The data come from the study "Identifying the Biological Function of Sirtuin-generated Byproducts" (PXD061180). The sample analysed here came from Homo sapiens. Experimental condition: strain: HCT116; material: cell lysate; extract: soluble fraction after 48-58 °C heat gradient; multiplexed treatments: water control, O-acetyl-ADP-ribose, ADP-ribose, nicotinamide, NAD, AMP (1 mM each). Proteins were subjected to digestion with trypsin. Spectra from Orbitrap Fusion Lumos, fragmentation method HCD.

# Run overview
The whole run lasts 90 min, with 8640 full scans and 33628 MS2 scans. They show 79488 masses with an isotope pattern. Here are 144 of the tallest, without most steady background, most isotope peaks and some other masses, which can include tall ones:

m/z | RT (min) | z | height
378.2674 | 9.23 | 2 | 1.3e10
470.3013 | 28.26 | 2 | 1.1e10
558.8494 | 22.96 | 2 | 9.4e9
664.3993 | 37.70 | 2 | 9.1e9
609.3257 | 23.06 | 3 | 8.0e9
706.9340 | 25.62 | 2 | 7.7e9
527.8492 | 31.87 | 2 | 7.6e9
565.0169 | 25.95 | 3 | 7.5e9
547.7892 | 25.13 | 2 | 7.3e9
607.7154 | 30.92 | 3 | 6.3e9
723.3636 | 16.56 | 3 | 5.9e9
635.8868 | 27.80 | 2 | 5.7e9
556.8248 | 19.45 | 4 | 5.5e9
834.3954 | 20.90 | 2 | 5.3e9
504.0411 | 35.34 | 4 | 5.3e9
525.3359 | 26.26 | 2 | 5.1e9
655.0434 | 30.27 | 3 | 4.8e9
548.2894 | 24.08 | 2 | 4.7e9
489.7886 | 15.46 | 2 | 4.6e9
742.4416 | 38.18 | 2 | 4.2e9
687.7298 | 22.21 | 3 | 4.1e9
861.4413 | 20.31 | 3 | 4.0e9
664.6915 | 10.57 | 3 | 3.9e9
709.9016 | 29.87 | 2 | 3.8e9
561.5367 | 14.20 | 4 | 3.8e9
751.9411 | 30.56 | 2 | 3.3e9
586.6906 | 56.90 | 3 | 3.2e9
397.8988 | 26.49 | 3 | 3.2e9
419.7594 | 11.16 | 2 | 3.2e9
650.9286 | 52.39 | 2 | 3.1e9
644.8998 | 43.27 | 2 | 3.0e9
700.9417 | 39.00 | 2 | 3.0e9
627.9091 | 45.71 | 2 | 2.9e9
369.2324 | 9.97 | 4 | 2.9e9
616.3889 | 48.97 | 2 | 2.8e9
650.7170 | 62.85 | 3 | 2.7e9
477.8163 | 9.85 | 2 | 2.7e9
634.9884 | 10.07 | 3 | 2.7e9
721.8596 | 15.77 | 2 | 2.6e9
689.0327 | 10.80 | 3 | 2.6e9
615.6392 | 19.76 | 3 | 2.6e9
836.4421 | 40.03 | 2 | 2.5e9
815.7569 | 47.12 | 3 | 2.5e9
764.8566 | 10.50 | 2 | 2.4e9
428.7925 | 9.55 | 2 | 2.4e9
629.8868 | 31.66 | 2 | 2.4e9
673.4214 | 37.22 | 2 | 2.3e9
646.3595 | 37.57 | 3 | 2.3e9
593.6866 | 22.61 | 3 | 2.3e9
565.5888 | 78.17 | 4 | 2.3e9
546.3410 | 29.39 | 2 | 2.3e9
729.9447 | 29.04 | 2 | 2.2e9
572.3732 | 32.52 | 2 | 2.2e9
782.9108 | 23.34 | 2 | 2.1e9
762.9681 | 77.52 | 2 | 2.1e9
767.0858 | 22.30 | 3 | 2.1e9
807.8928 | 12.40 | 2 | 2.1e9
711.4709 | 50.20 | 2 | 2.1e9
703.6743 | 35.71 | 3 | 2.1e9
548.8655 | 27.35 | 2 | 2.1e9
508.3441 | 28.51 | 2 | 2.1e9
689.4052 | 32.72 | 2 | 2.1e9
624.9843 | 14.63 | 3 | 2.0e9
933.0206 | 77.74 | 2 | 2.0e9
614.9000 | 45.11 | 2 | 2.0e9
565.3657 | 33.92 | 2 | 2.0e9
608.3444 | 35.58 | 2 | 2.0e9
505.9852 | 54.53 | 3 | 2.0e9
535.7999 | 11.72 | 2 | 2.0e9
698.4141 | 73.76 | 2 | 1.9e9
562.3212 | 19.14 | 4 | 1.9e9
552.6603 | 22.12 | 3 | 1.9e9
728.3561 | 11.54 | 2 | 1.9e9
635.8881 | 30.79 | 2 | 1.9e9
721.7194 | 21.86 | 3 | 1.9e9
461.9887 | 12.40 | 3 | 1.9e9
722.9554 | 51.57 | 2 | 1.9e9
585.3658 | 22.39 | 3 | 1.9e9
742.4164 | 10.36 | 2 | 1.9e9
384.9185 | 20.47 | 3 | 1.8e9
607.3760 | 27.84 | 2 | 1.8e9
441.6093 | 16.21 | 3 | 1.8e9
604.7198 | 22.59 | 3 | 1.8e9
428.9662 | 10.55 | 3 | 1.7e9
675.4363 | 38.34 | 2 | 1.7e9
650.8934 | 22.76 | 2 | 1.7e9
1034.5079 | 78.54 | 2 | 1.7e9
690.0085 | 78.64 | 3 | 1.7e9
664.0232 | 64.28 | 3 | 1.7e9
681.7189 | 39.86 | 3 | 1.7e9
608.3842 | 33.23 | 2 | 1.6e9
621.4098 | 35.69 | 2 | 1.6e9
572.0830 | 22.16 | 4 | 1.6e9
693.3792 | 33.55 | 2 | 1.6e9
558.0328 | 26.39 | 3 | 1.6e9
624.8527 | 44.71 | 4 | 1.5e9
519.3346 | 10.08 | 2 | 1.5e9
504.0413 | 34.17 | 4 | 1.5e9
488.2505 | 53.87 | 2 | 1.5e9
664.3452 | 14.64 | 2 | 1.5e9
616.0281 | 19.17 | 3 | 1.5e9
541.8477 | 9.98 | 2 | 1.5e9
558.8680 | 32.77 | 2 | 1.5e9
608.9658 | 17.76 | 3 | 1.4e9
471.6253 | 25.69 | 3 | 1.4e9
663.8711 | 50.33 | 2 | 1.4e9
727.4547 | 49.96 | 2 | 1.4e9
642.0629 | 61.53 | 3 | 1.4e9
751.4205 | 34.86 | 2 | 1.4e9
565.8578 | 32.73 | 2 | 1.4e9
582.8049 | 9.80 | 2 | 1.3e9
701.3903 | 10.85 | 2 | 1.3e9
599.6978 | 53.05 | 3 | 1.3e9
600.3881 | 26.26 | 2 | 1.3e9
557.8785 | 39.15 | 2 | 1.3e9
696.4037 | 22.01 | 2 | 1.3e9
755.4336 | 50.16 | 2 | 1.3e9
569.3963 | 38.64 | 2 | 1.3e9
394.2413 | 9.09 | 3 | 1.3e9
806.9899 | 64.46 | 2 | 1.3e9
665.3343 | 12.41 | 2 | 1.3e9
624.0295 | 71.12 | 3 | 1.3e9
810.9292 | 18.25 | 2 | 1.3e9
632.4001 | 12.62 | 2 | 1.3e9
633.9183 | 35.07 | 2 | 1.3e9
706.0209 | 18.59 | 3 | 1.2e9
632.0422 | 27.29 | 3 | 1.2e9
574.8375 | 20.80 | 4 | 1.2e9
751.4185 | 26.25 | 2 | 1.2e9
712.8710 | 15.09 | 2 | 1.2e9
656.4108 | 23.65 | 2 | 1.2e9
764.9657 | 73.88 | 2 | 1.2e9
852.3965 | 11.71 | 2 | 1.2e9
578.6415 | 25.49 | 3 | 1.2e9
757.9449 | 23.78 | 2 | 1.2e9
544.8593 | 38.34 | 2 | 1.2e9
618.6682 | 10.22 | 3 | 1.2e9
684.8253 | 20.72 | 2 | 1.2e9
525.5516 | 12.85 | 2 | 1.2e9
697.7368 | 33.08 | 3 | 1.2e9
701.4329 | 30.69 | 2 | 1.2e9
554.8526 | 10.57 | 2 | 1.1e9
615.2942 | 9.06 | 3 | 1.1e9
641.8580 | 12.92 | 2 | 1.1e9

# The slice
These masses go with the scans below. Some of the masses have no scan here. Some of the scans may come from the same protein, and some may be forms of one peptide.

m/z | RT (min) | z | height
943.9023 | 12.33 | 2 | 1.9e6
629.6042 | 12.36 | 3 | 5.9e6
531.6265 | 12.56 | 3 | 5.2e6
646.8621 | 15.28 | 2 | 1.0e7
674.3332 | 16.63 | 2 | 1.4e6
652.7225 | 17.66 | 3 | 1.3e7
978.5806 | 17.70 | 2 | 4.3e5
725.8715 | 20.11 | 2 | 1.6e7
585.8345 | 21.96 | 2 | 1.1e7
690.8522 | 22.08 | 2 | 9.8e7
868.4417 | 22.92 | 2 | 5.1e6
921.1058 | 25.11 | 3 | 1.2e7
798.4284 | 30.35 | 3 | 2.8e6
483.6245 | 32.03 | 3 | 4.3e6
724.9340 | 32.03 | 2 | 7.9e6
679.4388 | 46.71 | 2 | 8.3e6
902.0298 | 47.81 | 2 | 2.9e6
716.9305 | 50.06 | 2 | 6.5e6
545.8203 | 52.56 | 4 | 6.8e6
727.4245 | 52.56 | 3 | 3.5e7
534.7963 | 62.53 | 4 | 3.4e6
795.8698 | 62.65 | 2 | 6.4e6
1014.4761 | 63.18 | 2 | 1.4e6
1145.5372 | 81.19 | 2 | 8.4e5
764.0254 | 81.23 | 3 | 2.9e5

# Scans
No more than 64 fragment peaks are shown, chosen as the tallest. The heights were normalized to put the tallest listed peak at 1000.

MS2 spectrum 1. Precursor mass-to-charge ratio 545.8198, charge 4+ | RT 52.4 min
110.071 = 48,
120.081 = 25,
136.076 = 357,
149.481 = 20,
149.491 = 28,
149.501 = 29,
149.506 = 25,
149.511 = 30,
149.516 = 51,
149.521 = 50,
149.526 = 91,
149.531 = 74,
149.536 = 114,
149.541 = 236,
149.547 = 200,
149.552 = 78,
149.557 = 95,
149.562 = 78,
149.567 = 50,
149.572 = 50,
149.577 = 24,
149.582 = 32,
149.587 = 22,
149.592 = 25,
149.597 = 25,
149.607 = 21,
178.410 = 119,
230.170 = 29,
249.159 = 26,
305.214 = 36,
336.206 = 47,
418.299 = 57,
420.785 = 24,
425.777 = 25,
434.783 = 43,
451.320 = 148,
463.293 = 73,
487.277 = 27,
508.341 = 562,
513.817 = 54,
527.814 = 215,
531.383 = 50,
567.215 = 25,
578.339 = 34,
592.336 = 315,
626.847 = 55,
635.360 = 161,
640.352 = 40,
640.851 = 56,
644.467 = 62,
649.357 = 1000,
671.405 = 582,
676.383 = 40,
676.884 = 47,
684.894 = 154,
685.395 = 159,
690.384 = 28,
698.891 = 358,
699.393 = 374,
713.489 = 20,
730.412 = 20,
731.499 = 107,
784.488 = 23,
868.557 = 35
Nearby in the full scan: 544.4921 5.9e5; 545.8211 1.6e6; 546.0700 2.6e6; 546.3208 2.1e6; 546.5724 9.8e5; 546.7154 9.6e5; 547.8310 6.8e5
Peak annotations: 451.32 (y1 +K[+304.2071]), 508.34 (y2 +G), 671.41 (y3 +Y), 336.21 (y3(2+)), 784.49 (y4 +I), 418.30 (b1 +[+304.2071]-I), 531.38 (b2 +L), 644.47 (b3 +L), 731.50 (b4 +S), 868.56 (b5 +H), 434.78 (b5(2+)), 463.29 (b6(2+) +G), 527.81 (b7(2+) +E), 592.34 (b8(2+) +E), 649.36 (b9(2+) +N), 698.89 (b10(2+) +V), 713.49 (b4-H2O), 425.78 (b5-H2O(2+)), 640.35 (b9-H2O(2+)), 690.38 (b10-NH3(2+)), 110.07 (Imm-H), 136.08 (Imm-Y), 305.21 (cleaved tag), 640.85 (b9-H2O(2+) M+1), 699.39 (b10(2+) M+1)
Candidates:
- [+304.2071]-ILLSHGEENVIYGK[+304.2071] (99%)
From: Caspase-7 (CASP7, P55210)

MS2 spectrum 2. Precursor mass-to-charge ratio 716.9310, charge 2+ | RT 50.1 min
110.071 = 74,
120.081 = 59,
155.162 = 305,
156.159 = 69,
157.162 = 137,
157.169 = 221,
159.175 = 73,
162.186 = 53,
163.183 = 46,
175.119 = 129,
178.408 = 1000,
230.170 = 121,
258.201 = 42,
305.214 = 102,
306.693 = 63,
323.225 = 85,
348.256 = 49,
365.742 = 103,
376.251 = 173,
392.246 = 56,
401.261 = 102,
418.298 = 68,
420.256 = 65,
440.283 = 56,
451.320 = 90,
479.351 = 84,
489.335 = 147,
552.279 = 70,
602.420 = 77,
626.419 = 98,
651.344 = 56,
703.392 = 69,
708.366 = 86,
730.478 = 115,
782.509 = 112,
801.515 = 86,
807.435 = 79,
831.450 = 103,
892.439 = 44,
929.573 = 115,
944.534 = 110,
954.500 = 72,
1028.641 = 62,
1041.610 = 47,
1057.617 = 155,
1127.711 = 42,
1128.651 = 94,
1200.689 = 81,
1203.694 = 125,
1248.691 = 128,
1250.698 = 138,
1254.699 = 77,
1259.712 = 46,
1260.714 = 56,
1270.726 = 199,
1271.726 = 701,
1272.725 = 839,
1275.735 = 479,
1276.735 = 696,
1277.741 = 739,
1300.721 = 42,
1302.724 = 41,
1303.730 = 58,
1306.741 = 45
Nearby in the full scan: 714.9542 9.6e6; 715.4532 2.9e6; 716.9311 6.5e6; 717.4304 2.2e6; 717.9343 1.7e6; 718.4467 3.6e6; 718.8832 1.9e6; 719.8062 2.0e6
Peak annotations: 175.12 (y1 +R), 703.39 (y6), 831.45 (y7 +Q), 944.53 (y8 +L), 1057.62 (y9 +L), 376.25 (b1 +[+304.2071]-A), 489.34 (b2 +L), 602.42 (b3 +L), 730.48 (b4 +Q), 801.52 (b5 +A), 929.57 (b6 +Q), 1028.64 (b7 +V), 1127.71 (b8 +V), 348.26 (a1), 305.21 (cleaved tag)
Candidates:
- [+304.2071]-ALLQAQVVMR (90%)
From: Cleavage stimulation factor subunit 2 tau variant (CSTF2T, Q9H0L4) (or a close relative)

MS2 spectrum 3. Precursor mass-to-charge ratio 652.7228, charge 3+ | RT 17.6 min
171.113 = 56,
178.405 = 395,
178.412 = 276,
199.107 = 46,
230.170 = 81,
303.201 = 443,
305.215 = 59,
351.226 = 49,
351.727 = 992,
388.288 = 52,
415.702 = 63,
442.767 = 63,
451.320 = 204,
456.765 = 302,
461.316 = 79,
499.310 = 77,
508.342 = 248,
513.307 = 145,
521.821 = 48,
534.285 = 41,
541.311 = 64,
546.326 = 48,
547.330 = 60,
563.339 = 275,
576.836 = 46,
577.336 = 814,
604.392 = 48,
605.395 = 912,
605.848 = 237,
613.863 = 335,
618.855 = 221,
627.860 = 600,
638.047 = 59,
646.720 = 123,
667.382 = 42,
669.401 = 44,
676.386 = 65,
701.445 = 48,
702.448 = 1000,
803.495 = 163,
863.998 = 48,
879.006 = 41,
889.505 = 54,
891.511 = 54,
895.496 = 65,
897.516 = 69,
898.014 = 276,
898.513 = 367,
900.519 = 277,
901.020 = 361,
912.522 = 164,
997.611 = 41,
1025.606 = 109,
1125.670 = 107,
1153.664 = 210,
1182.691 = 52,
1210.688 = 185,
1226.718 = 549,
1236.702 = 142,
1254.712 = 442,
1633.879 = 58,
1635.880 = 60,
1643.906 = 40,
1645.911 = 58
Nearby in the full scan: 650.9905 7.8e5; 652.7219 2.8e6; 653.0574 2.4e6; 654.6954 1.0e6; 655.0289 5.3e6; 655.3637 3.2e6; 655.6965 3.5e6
Peak annotations: 451.32 (y1 +K[+304.2071]), 508.34 (y2 +G), 605.40 (y3 +P), 303.20 (y3(2+)), 702.45 (y4 +P), 351.73 (y4(2+)), 803.50 (y5 +T), 461.32 (b1 +[+304.2071]-R), 912.52 (b6), 456.77 (b6(2+)), 1025.61 (b7 +L), 513.31 (b7(2+)), 1153.66 (b8 +Q), 577.34 (b8(2+)), 1254.71 (b9 +T), 627.86 (b9(2+)), 676.39 (b10(2+) +P), 669.40 (b4-NH3), 895.50 (b6-NH3), 1236.70 (b9-H2O), 618.86 (b9-H2O(2+)), 667.38 (b10-H2O(2+)), 997.61 (a7), 1125.67 (a8), 1226.72 (a9), 646.72 (precursor-H2O(3+)), 171.11 (internal-TP-CO), 199.11 (internal-TP), 305.22 (cleaved tag)
Candidates:
- [+304.2071]-RPAGPELQTPPGK[+304.2071] (99%)
From: Inner nuclear membrane protein Man1 (LEMD3, Q9Y2U8)

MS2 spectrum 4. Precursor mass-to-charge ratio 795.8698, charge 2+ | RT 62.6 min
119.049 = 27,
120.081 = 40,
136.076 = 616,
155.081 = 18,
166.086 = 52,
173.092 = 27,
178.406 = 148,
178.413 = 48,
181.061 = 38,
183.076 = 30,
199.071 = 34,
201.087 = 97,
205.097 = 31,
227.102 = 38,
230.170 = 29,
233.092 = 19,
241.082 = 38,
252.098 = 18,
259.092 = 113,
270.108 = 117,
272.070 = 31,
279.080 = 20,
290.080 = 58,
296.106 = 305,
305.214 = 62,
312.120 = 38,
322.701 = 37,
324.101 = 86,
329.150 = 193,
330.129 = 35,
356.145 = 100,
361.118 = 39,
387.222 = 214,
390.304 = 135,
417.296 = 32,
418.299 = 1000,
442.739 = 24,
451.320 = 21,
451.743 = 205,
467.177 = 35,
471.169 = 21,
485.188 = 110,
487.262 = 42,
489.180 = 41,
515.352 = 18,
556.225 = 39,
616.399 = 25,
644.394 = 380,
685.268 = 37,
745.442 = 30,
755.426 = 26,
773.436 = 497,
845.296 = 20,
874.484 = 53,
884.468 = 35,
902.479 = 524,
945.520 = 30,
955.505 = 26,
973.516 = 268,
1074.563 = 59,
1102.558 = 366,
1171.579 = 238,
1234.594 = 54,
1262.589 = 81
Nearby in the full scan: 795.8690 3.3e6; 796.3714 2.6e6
Peak annotations: 166.09 (y1 +F), 329.15 (y2 +Y), 489.18 (y3 +C[+57.0215]), 418.30 (b1 +[+304.2071]-L), 515.35 (b2 +P), 644.39 (b3 +E), 773.44 (b4 +E), 902.48 (b5 +E), 973.52 (b6 +A), 1102.56 (b7 +E), 1262.59 (b8 +C[+57.0215]), 471.17 (y3-H2O), 755.43 (b4-H2O), 884.47 (b5-H2O), 955.51 (b6-H2O), 390.30 (a1), 616.40 (a3), 745.44 (a4), 874.48 (a5), 945.52 (a6), 1074.56 (a7), 1234.59 (a8), 173.09 (internal-EA-CO), 183.08 (internal-EA-H2O), 201.09 (internal-EA), 227.10 (internal-PE), 241.08 (internal-EE-H2O), 259.09 (internal-EE), 272.07 (internal-EC[+57.0215]-H2O), 290.08 (internal-EC[+57.0215]), 296.11 (internal-C[+57.0215]Y-CO), 312.12 (internal-EEA-H2O), 324.10 (internal-C[+57.0215]Y), 330.13 (internal-EEA), 356.15 (internal-PEE), 361.12 (internal-AEC[+57.0215]), 485.19 (internal-PEEE), 556.23 (internal-PEEEA), 685.27 (internal-PEEEAE), 120.08 (Imm-F), 136.08 (Imm-Y), 305.21 (cleaved tag)
Candidates:
- [+304.2071]-LPEEEAEC[+57.0215]YF (99%)
From: Pyridoxine-5'-phosphate oxidase (PNPO, Q9NVS9)

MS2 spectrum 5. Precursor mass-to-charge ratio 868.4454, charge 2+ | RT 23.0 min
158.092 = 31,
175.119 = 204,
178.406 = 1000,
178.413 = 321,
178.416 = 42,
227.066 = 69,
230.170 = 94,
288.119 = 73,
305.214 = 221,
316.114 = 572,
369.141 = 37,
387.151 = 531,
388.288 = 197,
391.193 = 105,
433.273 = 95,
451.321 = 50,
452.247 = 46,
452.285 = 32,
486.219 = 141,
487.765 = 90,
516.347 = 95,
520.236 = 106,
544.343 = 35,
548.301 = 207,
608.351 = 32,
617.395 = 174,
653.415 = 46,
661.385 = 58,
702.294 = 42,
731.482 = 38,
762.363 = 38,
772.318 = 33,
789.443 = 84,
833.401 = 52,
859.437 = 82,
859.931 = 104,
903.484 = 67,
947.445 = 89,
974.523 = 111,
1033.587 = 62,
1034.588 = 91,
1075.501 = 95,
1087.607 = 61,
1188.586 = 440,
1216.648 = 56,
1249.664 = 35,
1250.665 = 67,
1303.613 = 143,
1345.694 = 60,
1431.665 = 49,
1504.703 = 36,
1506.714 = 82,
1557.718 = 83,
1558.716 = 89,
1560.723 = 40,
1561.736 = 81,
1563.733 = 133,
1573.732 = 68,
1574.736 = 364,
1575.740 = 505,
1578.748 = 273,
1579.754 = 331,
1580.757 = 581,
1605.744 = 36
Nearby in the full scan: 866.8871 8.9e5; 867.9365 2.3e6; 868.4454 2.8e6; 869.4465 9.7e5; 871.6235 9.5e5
Peak annotations: 175.12 (y1 +R), 391.19 (y3 +SE), 520.24 (y4 +E), 762.36 (y6 +LE), 833.40 (y7 +A), 947.45 (y8 +N), 1075.50 (y9 +Q), 1188.59 (y10 +L), 1303.61 (y11 +D), 433.27 (b1 +[+304.2071]-Q), 548.30 (b2 +D), 661.39 (b3 +L), 789.44 (b4 +Q), 903.48 (b5 +N), 974.52 (b6 +A), 1087.61 (b7 +L), 1216.65 (b8 +E), 1345.69 (b9 +E), 158.09 (y1-NH3), 859.44 (precursor-H2O(2+)), 859.93 (precursor-NH3(2+)), 305.21 (cleaved tag)
Candidates:
- [+304.2071]-QDLQNALEESER (99%)
From: Ankycorbin (RAI14, Q9P0K7)

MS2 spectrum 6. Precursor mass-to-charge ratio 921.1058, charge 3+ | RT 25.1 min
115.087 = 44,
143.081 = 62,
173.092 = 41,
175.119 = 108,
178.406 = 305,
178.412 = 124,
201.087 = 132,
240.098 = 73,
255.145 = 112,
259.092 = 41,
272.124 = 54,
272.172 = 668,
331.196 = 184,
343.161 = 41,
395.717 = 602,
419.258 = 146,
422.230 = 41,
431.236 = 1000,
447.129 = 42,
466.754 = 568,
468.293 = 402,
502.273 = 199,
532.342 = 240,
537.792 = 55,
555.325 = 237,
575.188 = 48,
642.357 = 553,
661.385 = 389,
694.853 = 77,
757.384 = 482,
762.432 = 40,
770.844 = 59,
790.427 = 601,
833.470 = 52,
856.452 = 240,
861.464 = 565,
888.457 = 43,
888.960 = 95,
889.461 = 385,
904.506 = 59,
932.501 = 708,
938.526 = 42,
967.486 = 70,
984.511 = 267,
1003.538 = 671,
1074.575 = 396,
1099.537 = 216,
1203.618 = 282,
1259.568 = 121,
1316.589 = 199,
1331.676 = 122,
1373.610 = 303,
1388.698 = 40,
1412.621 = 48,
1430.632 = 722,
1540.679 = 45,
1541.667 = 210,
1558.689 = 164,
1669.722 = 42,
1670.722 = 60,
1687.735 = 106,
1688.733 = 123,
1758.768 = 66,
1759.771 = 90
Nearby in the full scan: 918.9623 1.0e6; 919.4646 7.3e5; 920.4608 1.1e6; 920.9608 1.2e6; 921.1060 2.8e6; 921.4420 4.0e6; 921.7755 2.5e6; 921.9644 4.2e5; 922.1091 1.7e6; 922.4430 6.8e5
Peak annotations: 175.12 (y1 +R), 272.17 (y2 +P), 468.29 (y4 +PV), 555.33 (y5 +S), 642.36 (y6 +S), 757.38 (y7 +D), 856.45 (y8 +V), 984.51 (y9 +Q), 1099.54 (y10 +D), 1259.57 (y11 +C[+57.0215]), 1316.59 (y12 +G), 1373.61 (y13 +G), 1430.63 (y14 +G), 1558.69 (y15 +Q), 1687.74 (y16 +E), 1758.77 (y17 +A), 419.26 (b1 +[+304.2071]-N), 532.34 (b2 +L), 661.39 (b3 +E), 790.43 (b4 +E), 861.46 (b5 +A), 932.50 (b6 +A), 1003.54 (b7 +A), 1074.58 (b8 +A), 1203.62 (b9 +E), 1331.68 (b10 +Q), 1388.70 (b11 +G), 255.15 (y2-NH3), 967.49 (y9-NH3), 1412.62 (y14-H2O), 1540.68 (y15-H2O), 1541.67 (y15-NH3), 770.84 (y15-H2O(2+)), 1669.72 (y16-H2O), 1670.72 (y16-NH3), 762.43 (a4), 833.47 (a5), 904.51 (a6), 115.09 (internal-AA-CO), 143.08 (internal-AA), 173.09 (internal-EA-CO), 201.09 (internal-EA), 259.09 (internal-EE), 272.12 (internal-EAA), 343.16 (internal-DQV), 1688.73 (y16 M+1), 1759.77 (y17 M+1)
Candidates:
- [+304.2071]-NLEEAAAAEQGGGC[+57.0215]DQVDSSPVPR (99%)
From: Inner nuclear membrane protein Man1 (LEMD3, Q9Y2U8)

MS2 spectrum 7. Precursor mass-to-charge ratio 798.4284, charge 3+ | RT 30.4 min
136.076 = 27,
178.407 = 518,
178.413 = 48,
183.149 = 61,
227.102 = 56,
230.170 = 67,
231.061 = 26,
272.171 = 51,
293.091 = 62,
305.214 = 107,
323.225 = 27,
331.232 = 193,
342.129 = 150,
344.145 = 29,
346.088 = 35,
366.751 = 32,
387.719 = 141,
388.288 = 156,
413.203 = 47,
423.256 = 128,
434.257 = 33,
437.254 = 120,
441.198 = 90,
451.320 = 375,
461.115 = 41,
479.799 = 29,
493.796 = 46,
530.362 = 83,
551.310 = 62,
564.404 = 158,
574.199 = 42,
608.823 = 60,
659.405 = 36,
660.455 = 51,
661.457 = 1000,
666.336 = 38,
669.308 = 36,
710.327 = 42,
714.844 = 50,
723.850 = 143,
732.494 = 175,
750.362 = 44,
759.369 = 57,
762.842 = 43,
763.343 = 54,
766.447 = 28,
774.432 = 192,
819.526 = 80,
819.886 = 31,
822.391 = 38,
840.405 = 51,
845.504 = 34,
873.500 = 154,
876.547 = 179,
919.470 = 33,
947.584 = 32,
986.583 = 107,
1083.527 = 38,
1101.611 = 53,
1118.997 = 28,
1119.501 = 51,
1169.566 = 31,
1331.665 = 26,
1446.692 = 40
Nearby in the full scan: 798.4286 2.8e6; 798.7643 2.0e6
Peak annotations: 451.32 (y1 +K[+304.2071]), 564.40 (y2 +L), 661.46 (y3 +P), 331.23 (y3(2+)), 732.49 (y4 +A), 366.75 (y4(2+)), 819.53 (y5 +S), 876.55 (y6 +G), 947.58 (y7 +A), 530.36 (b2 +K[+304.2071]P), 659.41 (b3 +E), 774.43 (b4 +D), 387.72 (b4(2+)), 873.50 (b5 +V), 437.25 (b5(2+)), 986.58 (b6 +L), 493.80 (b6(2+)), 1101.61 (b7 +D), 551.31 (b7(2+)), 608.82 (b8(2+) +D), 1331.67 (b9 +D), 666.34 (b9(2+)), 1446.69 (b10 +D), 723.85 (b10(2+)), 759.37 (b11(2+) +A), 714.84 (b10-H2O(2+)), 750.36 (b11-H2O(2+)), 822.39 (b13-H2O(2+)), 845.50 (a5), 227.10 (internal-PE), 231.06 (internal-DD), 342.13 (internal-PED), 344.15 (internal-EDV), 346.09 (internal-DDD), 441.20 (internal-PEDV), 461.12 (internal-DDDD), 669.31 (internal-PEDVLD), 305.21 (cleaved tag)
Candidates:
- K[+304.2071]PEDVLDDDDAGSAPLK[+304.2071] (95%)
From: Basigin (BSG, P35613)

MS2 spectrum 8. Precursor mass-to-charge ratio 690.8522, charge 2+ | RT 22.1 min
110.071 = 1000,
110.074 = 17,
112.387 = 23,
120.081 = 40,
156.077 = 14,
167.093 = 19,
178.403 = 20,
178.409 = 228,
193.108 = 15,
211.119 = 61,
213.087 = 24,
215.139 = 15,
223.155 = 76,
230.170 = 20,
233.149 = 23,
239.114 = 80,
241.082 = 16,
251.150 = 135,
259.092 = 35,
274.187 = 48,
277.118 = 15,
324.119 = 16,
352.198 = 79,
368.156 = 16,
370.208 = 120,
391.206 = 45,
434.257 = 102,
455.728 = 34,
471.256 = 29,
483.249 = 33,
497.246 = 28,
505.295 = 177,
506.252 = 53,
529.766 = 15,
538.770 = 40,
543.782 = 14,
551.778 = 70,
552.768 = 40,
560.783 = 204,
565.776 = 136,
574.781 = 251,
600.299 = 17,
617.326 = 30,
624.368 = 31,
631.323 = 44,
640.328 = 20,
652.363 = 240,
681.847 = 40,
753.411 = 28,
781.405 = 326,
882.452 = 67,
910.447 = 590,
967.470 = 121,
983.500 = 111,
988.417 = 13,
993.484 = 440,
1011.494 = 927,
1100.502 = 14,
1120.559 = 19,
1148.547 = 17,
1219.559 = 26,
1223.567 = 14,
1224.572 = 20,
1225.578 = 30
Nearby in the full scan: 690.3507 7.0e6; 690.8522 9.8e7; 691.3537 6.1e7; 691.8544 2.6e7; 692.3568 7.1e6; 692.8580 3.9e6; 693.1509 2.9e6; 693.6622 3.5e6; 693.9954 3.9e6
Peak annotations: 233.15 (y2 +LT), 370.21 (y3 +H), 471.26 (y4 +T), 600.30 (y5 +E), 434.26 (b1 +[+304.2071]-E), 505.30 (b2 +A), 652.36 (b3 +F), 781.41 (b4 +E), 910.45 (b5 +E), 1011.49 (b6 +T), 1148.55 (b7 +H), 574.78 (b7(2+)), 631.32 (b8(2+) +L), 215.14 (y2-H2O), 352.20 (y3-H2O), 993.48 (b6-H2O), 565.78 (b7-H2O(2+)), 624.37 (a3), 753.41 (a4), 882.45 (a5), 983.50 (a6), 1120.56 (a7), 681.85 (precursor-H2O(2+)), 211.12 (internal-TH-CO), 223.16 (internal-HL-CO), 239.11 (internal-TH), 241.08 (internal-EE-H2O), 251.15 (internal-HL), 259.09 (internal-EE), 277.12 (internal-FE), 368.16 (internal-ETH), 110.07 (Imm-H), 120.08 (Imm-F)
Candidates:
- [+304.2071]-EAFEETHLT (99%)
From: Pyridoxine-5'-phosphate oxidase (PNPO, Q9NVS9)

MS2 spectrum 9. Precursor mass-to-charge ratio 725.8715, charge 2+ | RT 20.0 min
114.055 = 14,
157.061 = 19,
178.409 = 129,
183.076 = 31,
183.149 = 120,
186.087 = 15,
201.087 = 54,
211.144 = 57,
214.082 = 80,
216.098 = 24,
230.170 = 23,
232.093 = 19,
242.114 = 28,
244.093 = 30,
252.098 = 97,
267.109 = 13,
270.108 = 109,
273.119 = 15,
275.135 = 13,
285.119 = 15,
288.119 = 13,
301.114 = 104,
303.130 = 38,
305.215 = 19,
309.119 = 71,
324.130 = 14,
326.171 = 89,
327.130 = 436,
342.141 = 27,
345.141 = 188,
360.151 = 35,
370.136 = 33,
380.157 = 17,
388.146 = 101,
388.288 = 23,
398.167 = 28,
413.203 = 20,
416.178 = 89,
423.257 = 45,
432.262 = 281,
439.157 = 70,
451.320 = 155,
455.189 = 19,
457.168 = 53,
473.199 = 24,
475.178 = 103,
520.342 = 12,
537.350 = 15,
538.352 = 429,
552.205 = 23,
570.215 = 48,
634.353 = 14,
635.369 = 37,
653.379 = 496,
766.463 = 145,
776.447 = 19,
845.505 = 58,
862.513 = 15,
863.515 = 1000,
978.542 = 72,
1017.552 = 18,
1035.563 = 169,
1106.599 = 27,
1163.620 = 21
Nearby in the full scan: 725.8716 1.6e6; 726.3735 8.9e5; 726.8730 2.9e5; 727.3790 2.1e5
Peak annotations: 451.32 (y1 +K[+304.2071]), 538.35 (y2 +S), 653.38 (y3 +D), 766.46 (y4 +L), 863.52 (y5 +P), 978.54 (y6 +D), 1035.56 (y7 +G), 1106.60 (y8 +A), 1163.62 (y9 +G), 114.06 (b1 +[+42.0106]-A), 201.09 (b2 +S), 288.12 (b3 +S), 345.14 (b4 +G), 416.18 (b5 +A), 473.20 (b6 +G), 520.34 (y2-H2O), 635.37 (y3-H2O), 845.51 (y5-H2O), 1017.55 (y7-H2O), 183.08 (b2-H2O), 270.11 (b3-H2O), 327.13 (b4-H2O), 398.17 (b5-H2O), 455.19 (b6-H2O), 570.22 (b7-H2O), 183.15 (internal-PL-CO), 186.09 (internal-GAG), 211.14 (internal-PL), 214.08 (internal-SSG-H2O), 216.10 (internal-SGA), 232.09 (internal-SSG), 244.09 (internal-AGD), 273.12 (internal-SGAG), 301.11 (internal-GAGD), 303.13 (internal-SSGA), 326.17 (internal-DPL), 413.20 (internal-PLDS), 305.22 (cleaved tag)
Candidates:
- [+42.0106]-ASSGAGDPLDSK[+304.2071] (99%)
From: Cytochrome c oxidase assembly factor 3 homolog, mitochondrial (COA3, Q9Y2R0)

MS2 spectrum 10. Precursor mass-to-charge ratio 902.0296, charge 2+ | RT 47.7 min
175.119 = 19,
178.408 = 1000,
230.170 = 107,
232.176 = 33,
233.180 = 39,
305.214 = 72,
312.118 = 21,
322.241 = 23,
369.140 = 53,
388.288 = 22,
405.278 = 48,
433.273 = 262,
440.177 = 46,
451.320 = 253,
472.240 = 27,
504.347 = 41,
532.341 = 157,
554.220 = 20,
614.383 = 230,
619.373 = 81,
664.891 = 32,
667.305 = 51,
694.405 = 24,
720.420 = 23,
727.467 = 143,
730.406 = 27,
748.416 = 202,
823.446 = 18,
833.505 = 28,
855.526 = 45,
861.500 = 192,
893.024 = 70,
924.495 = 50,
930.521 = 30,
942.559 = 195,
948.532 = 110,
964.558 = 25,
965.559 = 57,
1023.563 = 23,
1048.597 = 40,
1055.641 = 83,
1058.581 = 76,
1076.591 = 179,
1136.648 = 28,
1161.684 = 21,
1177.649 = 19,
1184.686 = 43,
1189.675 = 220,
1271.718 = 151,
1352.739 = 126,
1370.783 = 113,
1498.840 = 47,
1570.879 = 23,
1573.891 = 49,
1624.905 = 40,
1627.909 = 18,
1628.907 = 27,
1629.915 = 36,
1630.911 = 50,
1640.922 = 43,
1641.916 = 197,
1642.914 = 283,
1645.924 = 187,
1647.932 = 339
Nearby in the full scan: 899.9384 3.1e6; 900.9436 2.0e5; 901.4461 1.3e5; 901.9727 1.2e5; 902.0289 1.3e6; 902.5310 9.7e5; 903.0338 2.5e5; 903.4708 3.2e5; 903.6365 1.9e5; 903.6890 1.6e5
Peak annotations: 451.32 (y1 +K[+304.2071]), 614.38 (y2 +Y), 727.47 (y3 +L), 855.53 (y4 +Q), 942.56 (y5 +S), 1055.64 (y6 +L), 1184.69 (y7 +E), 1271.72 (y8 +S), 1370.78 (y9 +V), 433.27 (b1 +[+304.2071]-Q), 532.34 (b2 +V), 619.37 (b3 +S), 748.42 (b4 +E), 861.50 (b5 +L), 948.53 (b6 +S), 1076.59 (b7 +Q), 1189.68 (b8 +L), 1352.74 (b9 +Y), 730.41 (b4-H2O), 930.52 (b6-H2O), 1058.58 (b7-H2O), 405.28 (a1), 504.35 (a2), 720.42 (a4), 833.51 (a5), 1048.60 (a7), 1161.68 (a8), 893.02 (precursor-H2O(2+)), 305.21 (cleaved tag)
Candidates:
- [+304.2071]-QVSELSQLYK[+304.2071] (99%)
From: Ankycorbin (RAI14, Q9P0K7)

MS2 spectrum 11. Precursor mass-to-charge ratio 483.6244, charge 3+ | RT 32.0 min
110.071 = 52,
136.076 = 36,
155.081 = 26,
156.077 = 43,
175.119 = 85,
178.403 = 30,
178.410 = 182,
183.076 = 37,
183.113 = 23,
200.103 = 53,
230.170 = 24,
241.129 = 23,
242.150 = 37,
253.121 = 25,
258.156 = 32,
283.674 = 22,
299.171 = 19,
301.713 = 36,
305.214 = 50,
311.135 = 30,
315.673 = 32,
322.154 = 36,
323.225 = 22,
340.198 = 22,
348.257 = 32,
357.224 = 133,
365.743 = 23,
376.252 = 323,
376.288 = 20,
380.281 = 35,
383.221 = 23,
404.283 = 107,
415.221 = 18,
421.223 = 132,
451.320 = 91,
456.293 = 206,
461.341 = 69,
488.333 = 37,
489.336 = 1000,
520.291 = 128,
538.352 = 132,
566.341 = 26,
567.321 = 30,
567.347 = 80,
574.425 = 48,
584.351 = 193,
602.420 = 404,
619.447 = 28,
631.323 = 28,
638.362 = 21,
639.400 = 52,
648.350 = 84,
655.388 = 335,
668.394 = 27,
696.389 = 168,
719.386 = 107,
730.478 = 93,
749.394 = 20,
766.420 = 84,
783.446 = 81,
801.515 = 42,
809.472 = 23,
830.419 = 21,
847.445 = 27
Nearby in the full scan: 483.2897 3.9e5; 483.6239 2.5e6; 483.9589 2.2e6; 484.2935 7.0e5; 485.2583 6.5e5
Compared with scan 2, this peptide measures about 16.00 Da heavier. Shared peaks include scan 2's b1, b2, b3, b4, b5 and y1. Moved by the same mass: scan 2's y6 to 719.39, y7 to 847.45.
Peak annotations: 175.12 (y1 +R), 322.15 (y2 +M[+15.9949]), 421.22 (y3 +V), 520.29 (y4 +V), 648.35 (y5 +Q), 719.39 (y6 +A), 847.45 (y7 +Q), 376.25 (b1 +[+304.2071]-A), 489.34 (b2 +L), 602.42 (b3 +L), 730.48 (b4 +Q), 801.52 (b5 +A), 258.16 (y2-CH4SO), 357.22 (y3-CH4SO), 456.29 (y4-CH4SO), 584.35 (y5-CH4SO), 631.32 (y5-NH3), 655.39 (y6-CH4SO), 783.45 (y7-CH4SO), 830.42 (y7-NH3), 348.26 (a1), 461.34 (a2), 574.43 (a3), 200.10 (internal-QA), 242.15 (internal-LQ), 299.17 (internal-AQV), 305.21 (cleaved tag)
Candidates:
- [+304.2071]-ALLQAQVVM[+15.9949]R (99%)
From: Cleavage stimulation factor subunit 2 tau variant (CSTF2T, Q9H0L4) (or a close relative)

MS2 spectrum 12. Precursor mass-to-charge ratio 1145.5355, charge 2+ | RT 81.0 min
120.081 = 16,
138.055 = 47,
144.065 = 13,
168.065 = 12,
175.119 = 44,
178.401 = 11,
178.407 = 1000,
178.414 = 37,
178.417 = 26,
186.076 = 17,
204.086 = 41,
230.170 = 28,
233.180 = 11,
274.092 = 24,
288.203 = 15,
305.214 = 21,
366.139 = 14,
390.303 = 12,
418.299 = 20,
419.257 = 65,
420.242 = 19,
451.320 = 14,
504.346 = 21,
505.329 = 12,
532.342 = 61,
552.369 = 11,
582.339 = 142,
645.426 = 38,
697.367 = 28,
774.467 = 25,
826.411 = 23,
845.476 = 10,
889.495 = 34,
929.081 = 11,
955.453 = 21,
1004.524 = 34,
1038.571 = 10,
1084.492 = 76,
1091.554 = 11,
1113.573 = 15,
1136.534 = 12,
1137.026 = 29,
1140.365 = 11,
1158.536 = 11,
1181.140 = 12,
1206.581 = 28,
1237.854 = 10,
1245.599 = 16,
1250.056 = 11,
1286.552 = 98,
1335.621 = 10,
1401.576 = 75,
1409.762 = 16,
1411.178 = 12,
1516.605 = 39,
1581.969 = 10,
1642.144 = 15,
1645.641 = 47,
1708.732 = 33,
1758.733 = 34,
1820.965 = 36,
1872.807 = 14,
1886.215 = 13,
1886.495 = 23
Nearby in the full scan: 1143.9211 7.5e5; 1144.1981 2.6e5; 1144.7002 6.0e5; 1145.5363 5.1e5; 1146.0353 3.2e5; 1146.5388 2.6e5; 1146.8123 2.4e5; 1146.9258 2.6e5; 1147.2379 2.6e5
Peak annotations: 175.12 (y1 +R), 288.20 (y2 +L), 582.34 (y4 +FF), 697.37 (y5 +D), 826.41 (y6 +E), 955.45 (y7 +E), 1084.49 (y8 +E), 1286.55 (y10 +SD), 1401.58 (y11 +D), 1516.61 (y12 +D), 1645.64 (y13 +E), 1758.73 (y14 +L), 419.26 (b1 +[+304.2071]-N), 532.34 (b2 +L), 645.43 (b3 +L), 774.47 (b4 +E), 889.50 (b5 +D), 1004.52 (b6 +D), 1091.55 (b7 +S), 1206.58 (b8 +D), 1335.62 (b9 +E), 1708.73 (b12 +EED), 504.35 (a2), 1136.53 (precursor-H2O(2+)), 1137.03 (precursor-NH3(2+)), 120.08 (Imm-F), 305.21 (cleaved tag)
Candidates:
- [+304.2071]-NLLEDDSDEEEDFFLR (99%)
From: Vesicle-associated membrane protein 4 (VAMP4, O75379)

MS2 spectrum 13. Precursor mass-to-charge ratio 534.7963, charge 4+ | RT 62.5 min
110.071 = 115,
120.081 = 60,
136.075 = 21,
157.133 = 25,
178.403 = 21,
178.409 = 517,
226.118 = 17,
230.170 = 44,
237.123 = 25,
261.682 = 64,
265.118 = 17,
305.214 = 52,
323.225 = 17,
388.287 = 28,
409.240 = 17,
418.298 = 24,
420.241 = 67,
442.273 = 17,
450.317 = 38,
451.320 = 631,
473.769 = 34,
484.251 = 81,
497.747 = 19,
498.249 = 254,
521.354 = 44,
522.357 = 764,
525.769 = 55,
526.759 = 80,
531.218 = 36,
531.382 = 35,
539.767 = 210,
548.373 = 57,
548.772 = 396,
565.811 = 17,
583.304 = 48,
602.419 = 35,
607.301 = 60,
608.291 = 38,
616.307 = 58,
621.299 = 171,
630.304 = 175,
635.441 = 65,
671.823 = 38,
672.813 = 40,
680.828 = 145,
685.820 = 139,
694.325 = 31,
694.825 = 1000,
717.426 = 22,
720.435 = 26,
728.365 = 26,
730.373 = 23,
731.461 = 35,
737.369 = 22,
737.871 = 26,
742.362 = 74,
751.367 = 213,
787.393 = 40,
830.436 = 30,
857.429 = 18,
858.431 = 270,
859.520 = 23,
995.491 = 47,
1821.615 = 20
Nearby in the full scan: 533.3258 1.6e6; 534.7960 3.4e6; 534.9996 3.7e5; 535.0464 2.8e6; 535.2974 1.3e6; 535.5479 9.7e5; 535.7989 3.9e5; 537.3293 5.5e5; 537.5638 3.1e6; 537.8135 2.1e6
Peak annotations: none made
Candidates: no peptide assigned

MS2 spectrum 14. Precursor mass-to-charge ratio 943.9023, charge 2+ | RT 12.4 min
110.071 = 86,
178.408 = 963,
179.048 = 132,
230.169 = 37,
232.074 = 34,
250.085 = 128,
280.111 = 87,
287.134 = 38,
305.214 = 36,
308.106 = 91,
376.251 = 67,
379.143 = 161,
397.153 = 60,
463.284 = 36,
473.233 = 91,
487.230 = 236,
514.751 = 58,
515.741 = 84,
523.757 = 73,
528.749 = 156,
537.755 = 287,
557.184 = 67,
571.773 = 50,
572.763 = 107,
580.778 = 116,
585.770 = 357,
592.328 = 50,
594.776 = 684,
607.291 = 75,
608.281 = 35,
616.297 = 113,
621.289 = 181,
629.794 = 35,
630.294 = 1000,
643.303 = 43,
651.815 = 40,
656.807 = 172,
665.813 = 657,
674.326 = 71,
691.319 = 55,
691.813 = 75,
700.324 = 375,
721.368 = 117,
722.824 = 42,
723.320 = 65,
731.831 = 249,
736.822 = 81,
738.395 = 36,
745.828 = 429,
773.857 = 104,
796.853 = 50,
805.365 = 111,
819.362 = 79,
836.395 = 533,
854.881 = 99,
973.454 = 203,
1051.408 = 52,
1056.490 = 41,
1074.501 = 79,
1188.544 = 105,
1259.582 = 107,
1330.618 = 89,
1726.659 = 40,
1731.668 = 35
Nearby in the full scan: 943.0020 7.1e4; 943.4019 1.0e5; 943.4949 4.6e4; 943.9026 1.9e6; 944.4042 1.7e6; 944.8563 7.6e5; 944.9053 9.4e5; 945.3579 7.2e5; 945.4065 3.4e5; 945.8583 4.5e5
Peak annotations: 179.05 (y1 +C[+57.0215]), 250.09 (y2 +A), 397.15 (y3 +F), 557.18 (y4 +C[+57.0215]), 1051.41 (y9), 376.25 (b1 +[+304.2071]-A), 463.28 (b2 +S), 592.33 (b3 +E), 721.37 (b4 +E), 836.40 (b5 +D), 973.45 (b6 +H), 1074.50 (b7 +T), 537.76 (b7(2+)), 1188.54 (b8 +N), 594.78 (b8(2+)), 1259.58 (b9 +A), 630.29 (b9(2+)), 1330.62 (b10 +A), 665.81 (b10(2+)), 745.83 (b11(2+) +C[+57.0215]), 819.36 (b12(2+) +F), 854.88 (b13(2+) +A), 232.07 (y2-H2O), 379.14 (y3-H2O), 1056.49 (b7-H2O), 528.75 (b7-H2O(2+)), 585.77 (b8-H2O(2+)), 621.29 (b9-H2O(2+)), 656.81 (b10-H2O(2+)), 736.82 (b11-H2O(2+)), 280.11 (internal-C[+57.0215]F-CO), 287.13 (internal-TNA), 308.11 (internal-C[+57.0215]F), 110.07 (Imm-H), 305.21 (cleaved tag)
Candidates:
- [+304.2071]-ASEEDHTNAAC[+57.0215]FAC[+57.0215] (99%)
From: Caspase-7 (CASP7, P55210)

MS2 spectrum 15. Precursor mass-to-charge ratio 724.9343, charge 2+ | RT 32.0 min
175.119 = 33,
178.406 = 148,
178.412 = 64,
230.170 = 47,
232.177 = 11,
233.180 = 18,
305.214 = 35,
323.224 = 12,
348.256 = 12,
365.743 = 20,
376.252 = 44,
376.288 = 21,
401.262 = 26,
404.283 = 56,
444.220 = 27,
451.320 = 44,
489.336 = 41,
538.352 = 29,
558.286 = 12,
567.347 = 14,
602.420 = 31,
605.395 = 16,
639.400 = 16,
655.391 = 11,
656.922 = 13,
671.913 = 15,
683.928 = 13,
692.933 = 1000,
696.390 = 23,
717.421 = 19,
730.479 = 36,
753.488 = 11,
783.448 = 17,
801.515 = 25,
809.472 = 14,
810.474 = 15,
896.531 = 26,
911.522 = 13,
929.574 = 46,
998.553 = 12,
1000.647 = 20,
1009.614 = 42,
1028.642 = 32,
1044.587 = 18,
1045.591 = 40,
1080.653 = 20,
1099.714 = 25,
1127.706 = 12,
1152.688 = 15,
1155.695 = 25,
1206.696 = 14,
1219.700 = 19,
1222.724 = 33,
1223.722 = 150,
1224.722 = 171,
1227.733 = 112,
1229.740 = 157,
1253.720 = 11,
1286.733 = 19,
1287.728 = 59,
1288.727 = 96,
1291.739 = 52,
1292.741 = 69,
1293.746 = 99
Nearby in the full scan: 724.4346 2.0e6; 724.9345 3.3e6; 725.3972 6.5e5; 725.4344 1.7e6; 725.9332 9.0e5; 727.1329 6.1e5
The same neutral mass as scan 11, at another charge and at about the same time. The peaks in common include scan 11's b1, b2, b3, b4, b5 and y1.
Peak annotations: 175.12 (y1 +R), 376.25 (b1 +[+304.2071]-A), 489.34 (b2 +L), 602.42 (b3 +L), 730.48 (b4 +Q), 801.52 (b5 +A), 929.57 (b6 +Q), 1028.64 (b7 +V), 1127.71 (b8 +V), 655.39 (y6-CH4SO), 783.45 (y7-CH4SO), 896.53 (y8-CH4SO), 1009.61 (y9-CH4SO), 348.26 (a1), 1000.65 (a7), 1099.71 (a8), 692.93 (precursor-CH4SO(2+)), 305.21 (cleaved tag)
Candidates:
- [+304.2071]-ALLQAQVVM[+15.9949]R (90%)
From: Cleavage stimulation factor subunit 2 tau variant (CSTF2T, Q9H0L4) (or a close relative)

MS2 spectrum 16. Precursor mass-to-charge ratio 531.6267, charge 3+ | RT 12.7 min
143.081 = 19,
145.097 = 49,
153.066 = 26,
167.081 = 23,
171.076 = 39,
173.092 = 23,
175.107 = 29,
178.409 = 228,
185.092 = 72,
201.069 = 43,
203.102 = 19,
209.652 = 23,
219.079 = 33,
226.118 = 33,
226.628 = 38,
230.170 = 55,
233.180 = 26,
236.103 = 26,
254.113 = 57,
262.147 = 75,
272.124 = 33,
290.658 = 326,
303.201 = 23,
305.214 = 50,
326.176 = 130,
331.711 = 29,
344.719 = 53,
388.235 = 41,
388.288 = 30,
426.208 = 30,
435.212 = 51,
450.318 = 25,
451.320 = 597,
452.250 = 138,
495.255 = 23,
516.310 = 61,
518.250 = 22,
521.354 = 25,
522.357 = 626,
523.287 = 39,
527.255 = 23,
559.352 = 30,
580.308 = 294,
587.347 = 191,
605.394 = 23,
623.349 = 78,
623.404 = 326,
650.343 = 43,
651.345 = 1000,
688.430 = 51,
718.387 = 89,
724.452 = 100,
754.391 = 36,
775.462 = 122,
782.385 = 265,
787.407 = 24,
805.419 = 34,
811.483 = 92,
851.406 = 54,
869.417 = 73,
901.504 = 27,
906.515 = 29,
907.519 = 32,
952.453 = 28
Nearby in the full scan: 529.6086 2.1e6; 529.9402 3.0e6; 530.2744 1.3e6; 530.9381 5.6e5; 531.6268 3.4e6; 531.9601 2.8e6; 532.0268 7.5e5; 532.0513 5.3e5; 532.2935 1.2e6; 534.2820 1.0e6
Peak annotations: 451.32 (y1 +K[+304.2071]), 522.36 (y2 +A), 623.40 (y3 +T), 724.45 (y4 +T), 811.48 (y5 +S), 452.25 (b1 +[+304.2071]-M[+15.9949]), 523.29 (b2 +A), 580.31 (b3 +G), 651.35 (b4 +A), 782.39 (b5 +M), 869.42 (b6 +S), 605.39 (y3-H2O), 303.20 (y3-H2O(2+)), 516.31 (b3-CH4SO), 587.35 (b4-CH4SO), 718.39 (b5-CH4SO), 805.42 (b6-CH4SO), 851.41 (b6-H2O), 952.45 (b7-H2O), 623.35 (a4), 754.39 (a5), 145.10 (internal-TA-CO), 173.09 (internal-TA), 175.11 (internal-TT-CO), 185.09 (internal-TT-H2O), 201.07 (internal-MS-H2O), 203.10 (internal-TT), 219.08 (internal-MS), 305.21 (cleaved tag)
Candidates:
- [+304.2071]-M[+15.9949]AGAMSTTAK[+304.2071] (99%)
From: Charged multivesicular body protein 2b (CHMP2B, Q9UQN3)

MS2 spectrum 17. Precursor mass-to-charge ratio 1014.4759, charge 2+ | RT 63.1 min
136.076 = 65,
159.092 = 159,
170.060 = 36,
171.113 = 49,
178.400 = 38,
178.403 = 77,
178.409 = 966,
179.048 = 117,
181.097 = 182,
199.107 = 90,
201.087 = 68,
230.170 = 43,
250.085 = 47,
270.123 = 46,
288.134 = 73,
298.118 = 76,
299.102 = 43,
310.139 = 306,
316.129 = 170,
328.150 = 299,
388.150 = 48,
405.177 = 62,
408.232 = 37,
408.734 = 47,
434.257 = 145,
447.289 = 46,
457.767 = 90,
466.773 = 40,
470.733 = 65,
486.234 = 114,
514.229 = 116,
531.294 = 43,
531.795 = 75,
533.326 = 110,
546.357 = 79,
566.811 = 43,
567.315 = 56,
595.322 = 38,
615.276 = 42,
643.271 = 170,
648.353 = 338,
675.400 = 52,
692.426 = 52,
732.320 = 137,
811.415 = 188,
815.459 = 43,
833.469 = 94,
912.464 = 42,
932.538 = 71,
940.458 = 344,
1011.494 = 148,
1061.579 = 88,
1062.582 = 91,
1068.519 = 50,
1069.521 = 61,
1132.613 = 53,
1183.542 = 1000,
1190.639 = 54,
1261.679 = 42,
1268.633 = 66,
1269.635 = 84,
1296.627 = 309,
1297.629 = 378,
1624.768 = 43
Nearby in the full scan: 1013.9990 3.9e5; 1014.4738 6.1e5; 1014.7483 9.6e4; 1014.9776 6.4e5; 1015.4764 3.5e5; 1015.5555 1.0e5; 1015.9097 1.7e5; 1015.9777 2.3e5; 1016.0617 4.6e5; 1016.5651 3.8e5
Peak annotations: 405.18 (y3 +WEA), 732.32 (y6 +PTE), 434.26 (b1 +[+304.2071]-E), 533.33 (b2 +V), 648.35 (b3 +D), 811.42 (b4 +Y), 940.46 (b5 +E), 1011.49 (b6 +A), 1068.52 (b7 +G), 1183.54 (b8 +D), 1296.63 (b9 +I), 201.09 (y2-H2O), 912.46 (a5), 1268.63 (a9), 310.14 (internal-PTE-H2O), 328.15 (internal-PTE), 514.23 (internal-PTEW), 643.27 (internal-PTEWE), 136.08 (Imm-Y), 159.09 (Imm-W), 1069.52 (b7 M+1), 1269.64 (a9 M+1), 1297.63 (b9 M+1)
Candidates:
- [+304.2071]-EVDYEAGDIPTEWEA (99%)
From: NADH dehydrogenase [ubiquinone] 1 alpha subcomplex assembly factor 2 (NDUFAF2, Q8N183)

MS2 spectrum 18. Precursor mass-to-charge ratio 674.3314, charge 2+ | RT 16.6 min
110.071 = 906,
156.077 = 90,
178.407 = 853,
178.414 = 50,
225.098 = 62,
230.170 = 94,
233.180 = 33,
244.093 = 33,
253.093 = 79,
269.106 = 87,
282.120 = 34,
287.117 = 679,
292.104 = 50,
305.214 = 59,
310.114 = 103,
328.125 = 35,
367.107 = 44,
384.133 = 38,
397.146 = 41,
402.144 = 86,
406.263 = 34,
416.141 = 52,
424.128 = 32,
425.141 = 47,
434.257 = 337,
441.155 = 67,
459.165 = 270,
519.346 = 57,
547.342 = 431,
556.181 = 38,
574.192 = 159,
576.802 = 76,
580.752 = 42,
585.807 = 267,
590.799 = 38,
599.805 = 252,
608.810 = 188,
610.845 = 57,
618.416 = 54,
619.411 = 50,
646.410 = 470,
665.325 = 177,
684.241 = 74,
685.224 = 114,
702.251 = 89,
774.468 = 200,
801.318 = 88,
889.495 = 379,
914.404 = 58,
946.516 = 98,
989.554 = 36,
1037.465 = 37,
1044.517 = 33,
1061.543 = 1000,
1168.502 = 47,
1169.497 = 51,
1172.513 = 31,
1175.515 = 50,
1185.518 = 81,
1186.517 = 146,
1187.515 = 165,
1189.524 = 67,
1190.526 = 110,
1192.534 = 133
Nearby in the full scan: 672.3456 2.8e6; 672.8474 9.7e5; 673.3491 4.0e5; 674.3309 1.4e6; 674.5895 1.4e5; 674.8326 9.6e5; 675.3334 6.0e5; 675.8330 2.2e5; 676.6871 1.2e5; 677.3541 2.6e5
Peak annotations: 287.12 (y2 +HM), 402.14 (y3 +D), 459.17 (y4 +G), 574.19 (y5 +D), 702.25 (y6 +Q), 801.32 (y7 +V), 914.40 (y8 +I), 434.26 (b1 +[+304.2071]-E), 547.34 (b2 +I), 646.41 (b3 +V), 774.47 (b4 +Q), 889.50 (b5 +D), 946.52 (b6 +G), 1061.54 (b7 +D), 599.81 (b8(2+) +H), 269.11 (y2-H2O), 384.13 (y3-H2O), 441.16 (y4-H2O), 556.18 (y5-H2O), 684.24 (y6-H2O), 685.22 (y6-NH3), 1044.52 (b7-NH3), 590.80 (b8-H2O(2+)), 406.26 (a1), 519.35 (a2), 618.42 (a3), 665.33 (precursor-H2O(2+)), 225.10 (internal-DH-CO), 244.09 (internal-QD), 253.09 (internal-DH), 310.11 (internal-GDH), 416.14 (internal-QDGD), 425.14 (internal-DGDH), 110.07 (Imm-H), 305.21 (cleaved tag)
Candidates:
- [+304.2071]-EIVQDGDHM (99%)
From: Retinol-binding protein 1 (RBP1, P09455)

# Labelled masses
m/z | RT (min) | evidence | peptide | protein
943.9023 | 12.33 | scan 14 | [+304.2071]-ASEEDHTNAAC[+57.0215]FAC[+57.0215] | CASP7
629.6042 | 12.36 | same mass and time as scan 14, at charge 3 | [+304.2071]-ASEEDHTNAAC[+57.0215]FAC[+57.0215] | CASP7
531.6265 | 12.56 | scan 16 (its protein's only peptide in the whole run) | [+304.2071]-M[+15.9949]AGAMSTTAK[+304.2071] | CHMP2B (rests on one peptide)
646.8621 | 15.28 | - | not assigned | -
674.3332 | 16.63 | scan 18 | [+304.2071]-EIVQDGDHM | RBP1
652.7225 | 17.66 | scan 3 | [+304.2071]-RPAGPELQTPPGK[+304.2071] | LEMD3
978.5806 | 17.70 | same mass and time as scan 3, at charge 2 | [+304.2071]-RPAGPELQTPPGK[+304.2071] | LEMD3
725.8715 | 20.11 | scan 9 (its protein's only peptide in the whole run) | [+42.0106]-ASSGAGDPLDSK[+304.2071] | COA3 (rests on one peptide)
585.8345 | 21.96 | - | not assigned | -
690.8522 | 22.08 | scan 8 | [+304.2071]-EAFEETHLT | PNPO
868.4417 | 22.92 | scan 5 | [+304.2071]-QDLQNALEESER | RAI14
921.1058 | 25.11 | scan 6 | [+304.2071]-NLEEAAAAEQGGGC[+57.0215]DQVDSSPVPR | LEMD3
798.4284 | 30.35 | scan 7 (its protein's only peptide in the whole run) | K[+304.2071]PEDVLDDDDAGSAPLK[+304.2071] | BSG (rests on one peptide)
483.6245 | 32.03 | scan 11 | [+304.2071]-ALLQAQVVM[+15.9949]R | CSTF2T (or a close relative)
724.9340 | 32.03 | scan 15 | [+304.2071]-ALLQAQVVM[+15.9949]R | CSTF2T (or a close relative)
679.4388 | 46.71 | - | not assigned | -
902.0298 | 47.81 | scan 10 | [+304.2071]-QVSELSQLYK[+304.2071] | RAI14
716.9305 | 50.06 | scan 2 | [+304.2071]-ALLQAQVVMR | CSTF2T (or a close relative)
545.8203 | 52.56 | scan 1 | [+304.2071]-ILLSHGEENVIYGK[+304.2071] | CASP7
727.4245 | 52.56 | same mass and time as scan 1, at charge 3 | [+304.2071]-ILLSHGEENVIYGK[+304.2071] | CASP7
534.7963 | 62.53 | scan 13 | not assigned | -
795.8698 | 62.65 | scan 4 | [+304.2071]-LPEEEAEC[+57.0215]YF | PNPO
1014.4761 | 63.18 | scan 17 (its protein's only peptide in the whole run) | [+304.2071]-EVDYEAGDIPTEWEA | NDUFAF2 (rests on one peptide)
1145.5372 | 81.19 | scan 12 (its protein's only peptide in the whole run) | [+304.2071]-NLLEDDSDEEEDFFLR | VAMP4 (rests on one peptide)
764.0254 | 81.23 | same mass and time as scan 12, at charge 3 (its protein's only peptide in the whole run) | [+304.2071]-NLLEDDSDEEEDFFLR | VAMP4 (rests on one peptide)

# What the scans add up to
- Scans 1 and 14: 2 peptides of Caspase-7 (CASP7, P55210). These scans cover residues 126-153 of its 303 residues.
- Scans 3 and 6: 2 peptides of Inner nuclear membrane protein Man1 (LEMD3, Q9Y2U8). These scans cover residues 201-213 and 333-356 of its 911 residues.
- Scans 4 and 8: 2 peptides of Pyridoxine-5'-phosphate oxidase (PNPO, Q9NVS9). These scans cover residues 46-54 and 149-158 of its 261 residues.
- Scans 5 and 10: 2 peptides of Ankycorbin (RAI14, Q9P0K7). These scans cover residues 537-548 and 644-653 of its 980 residues.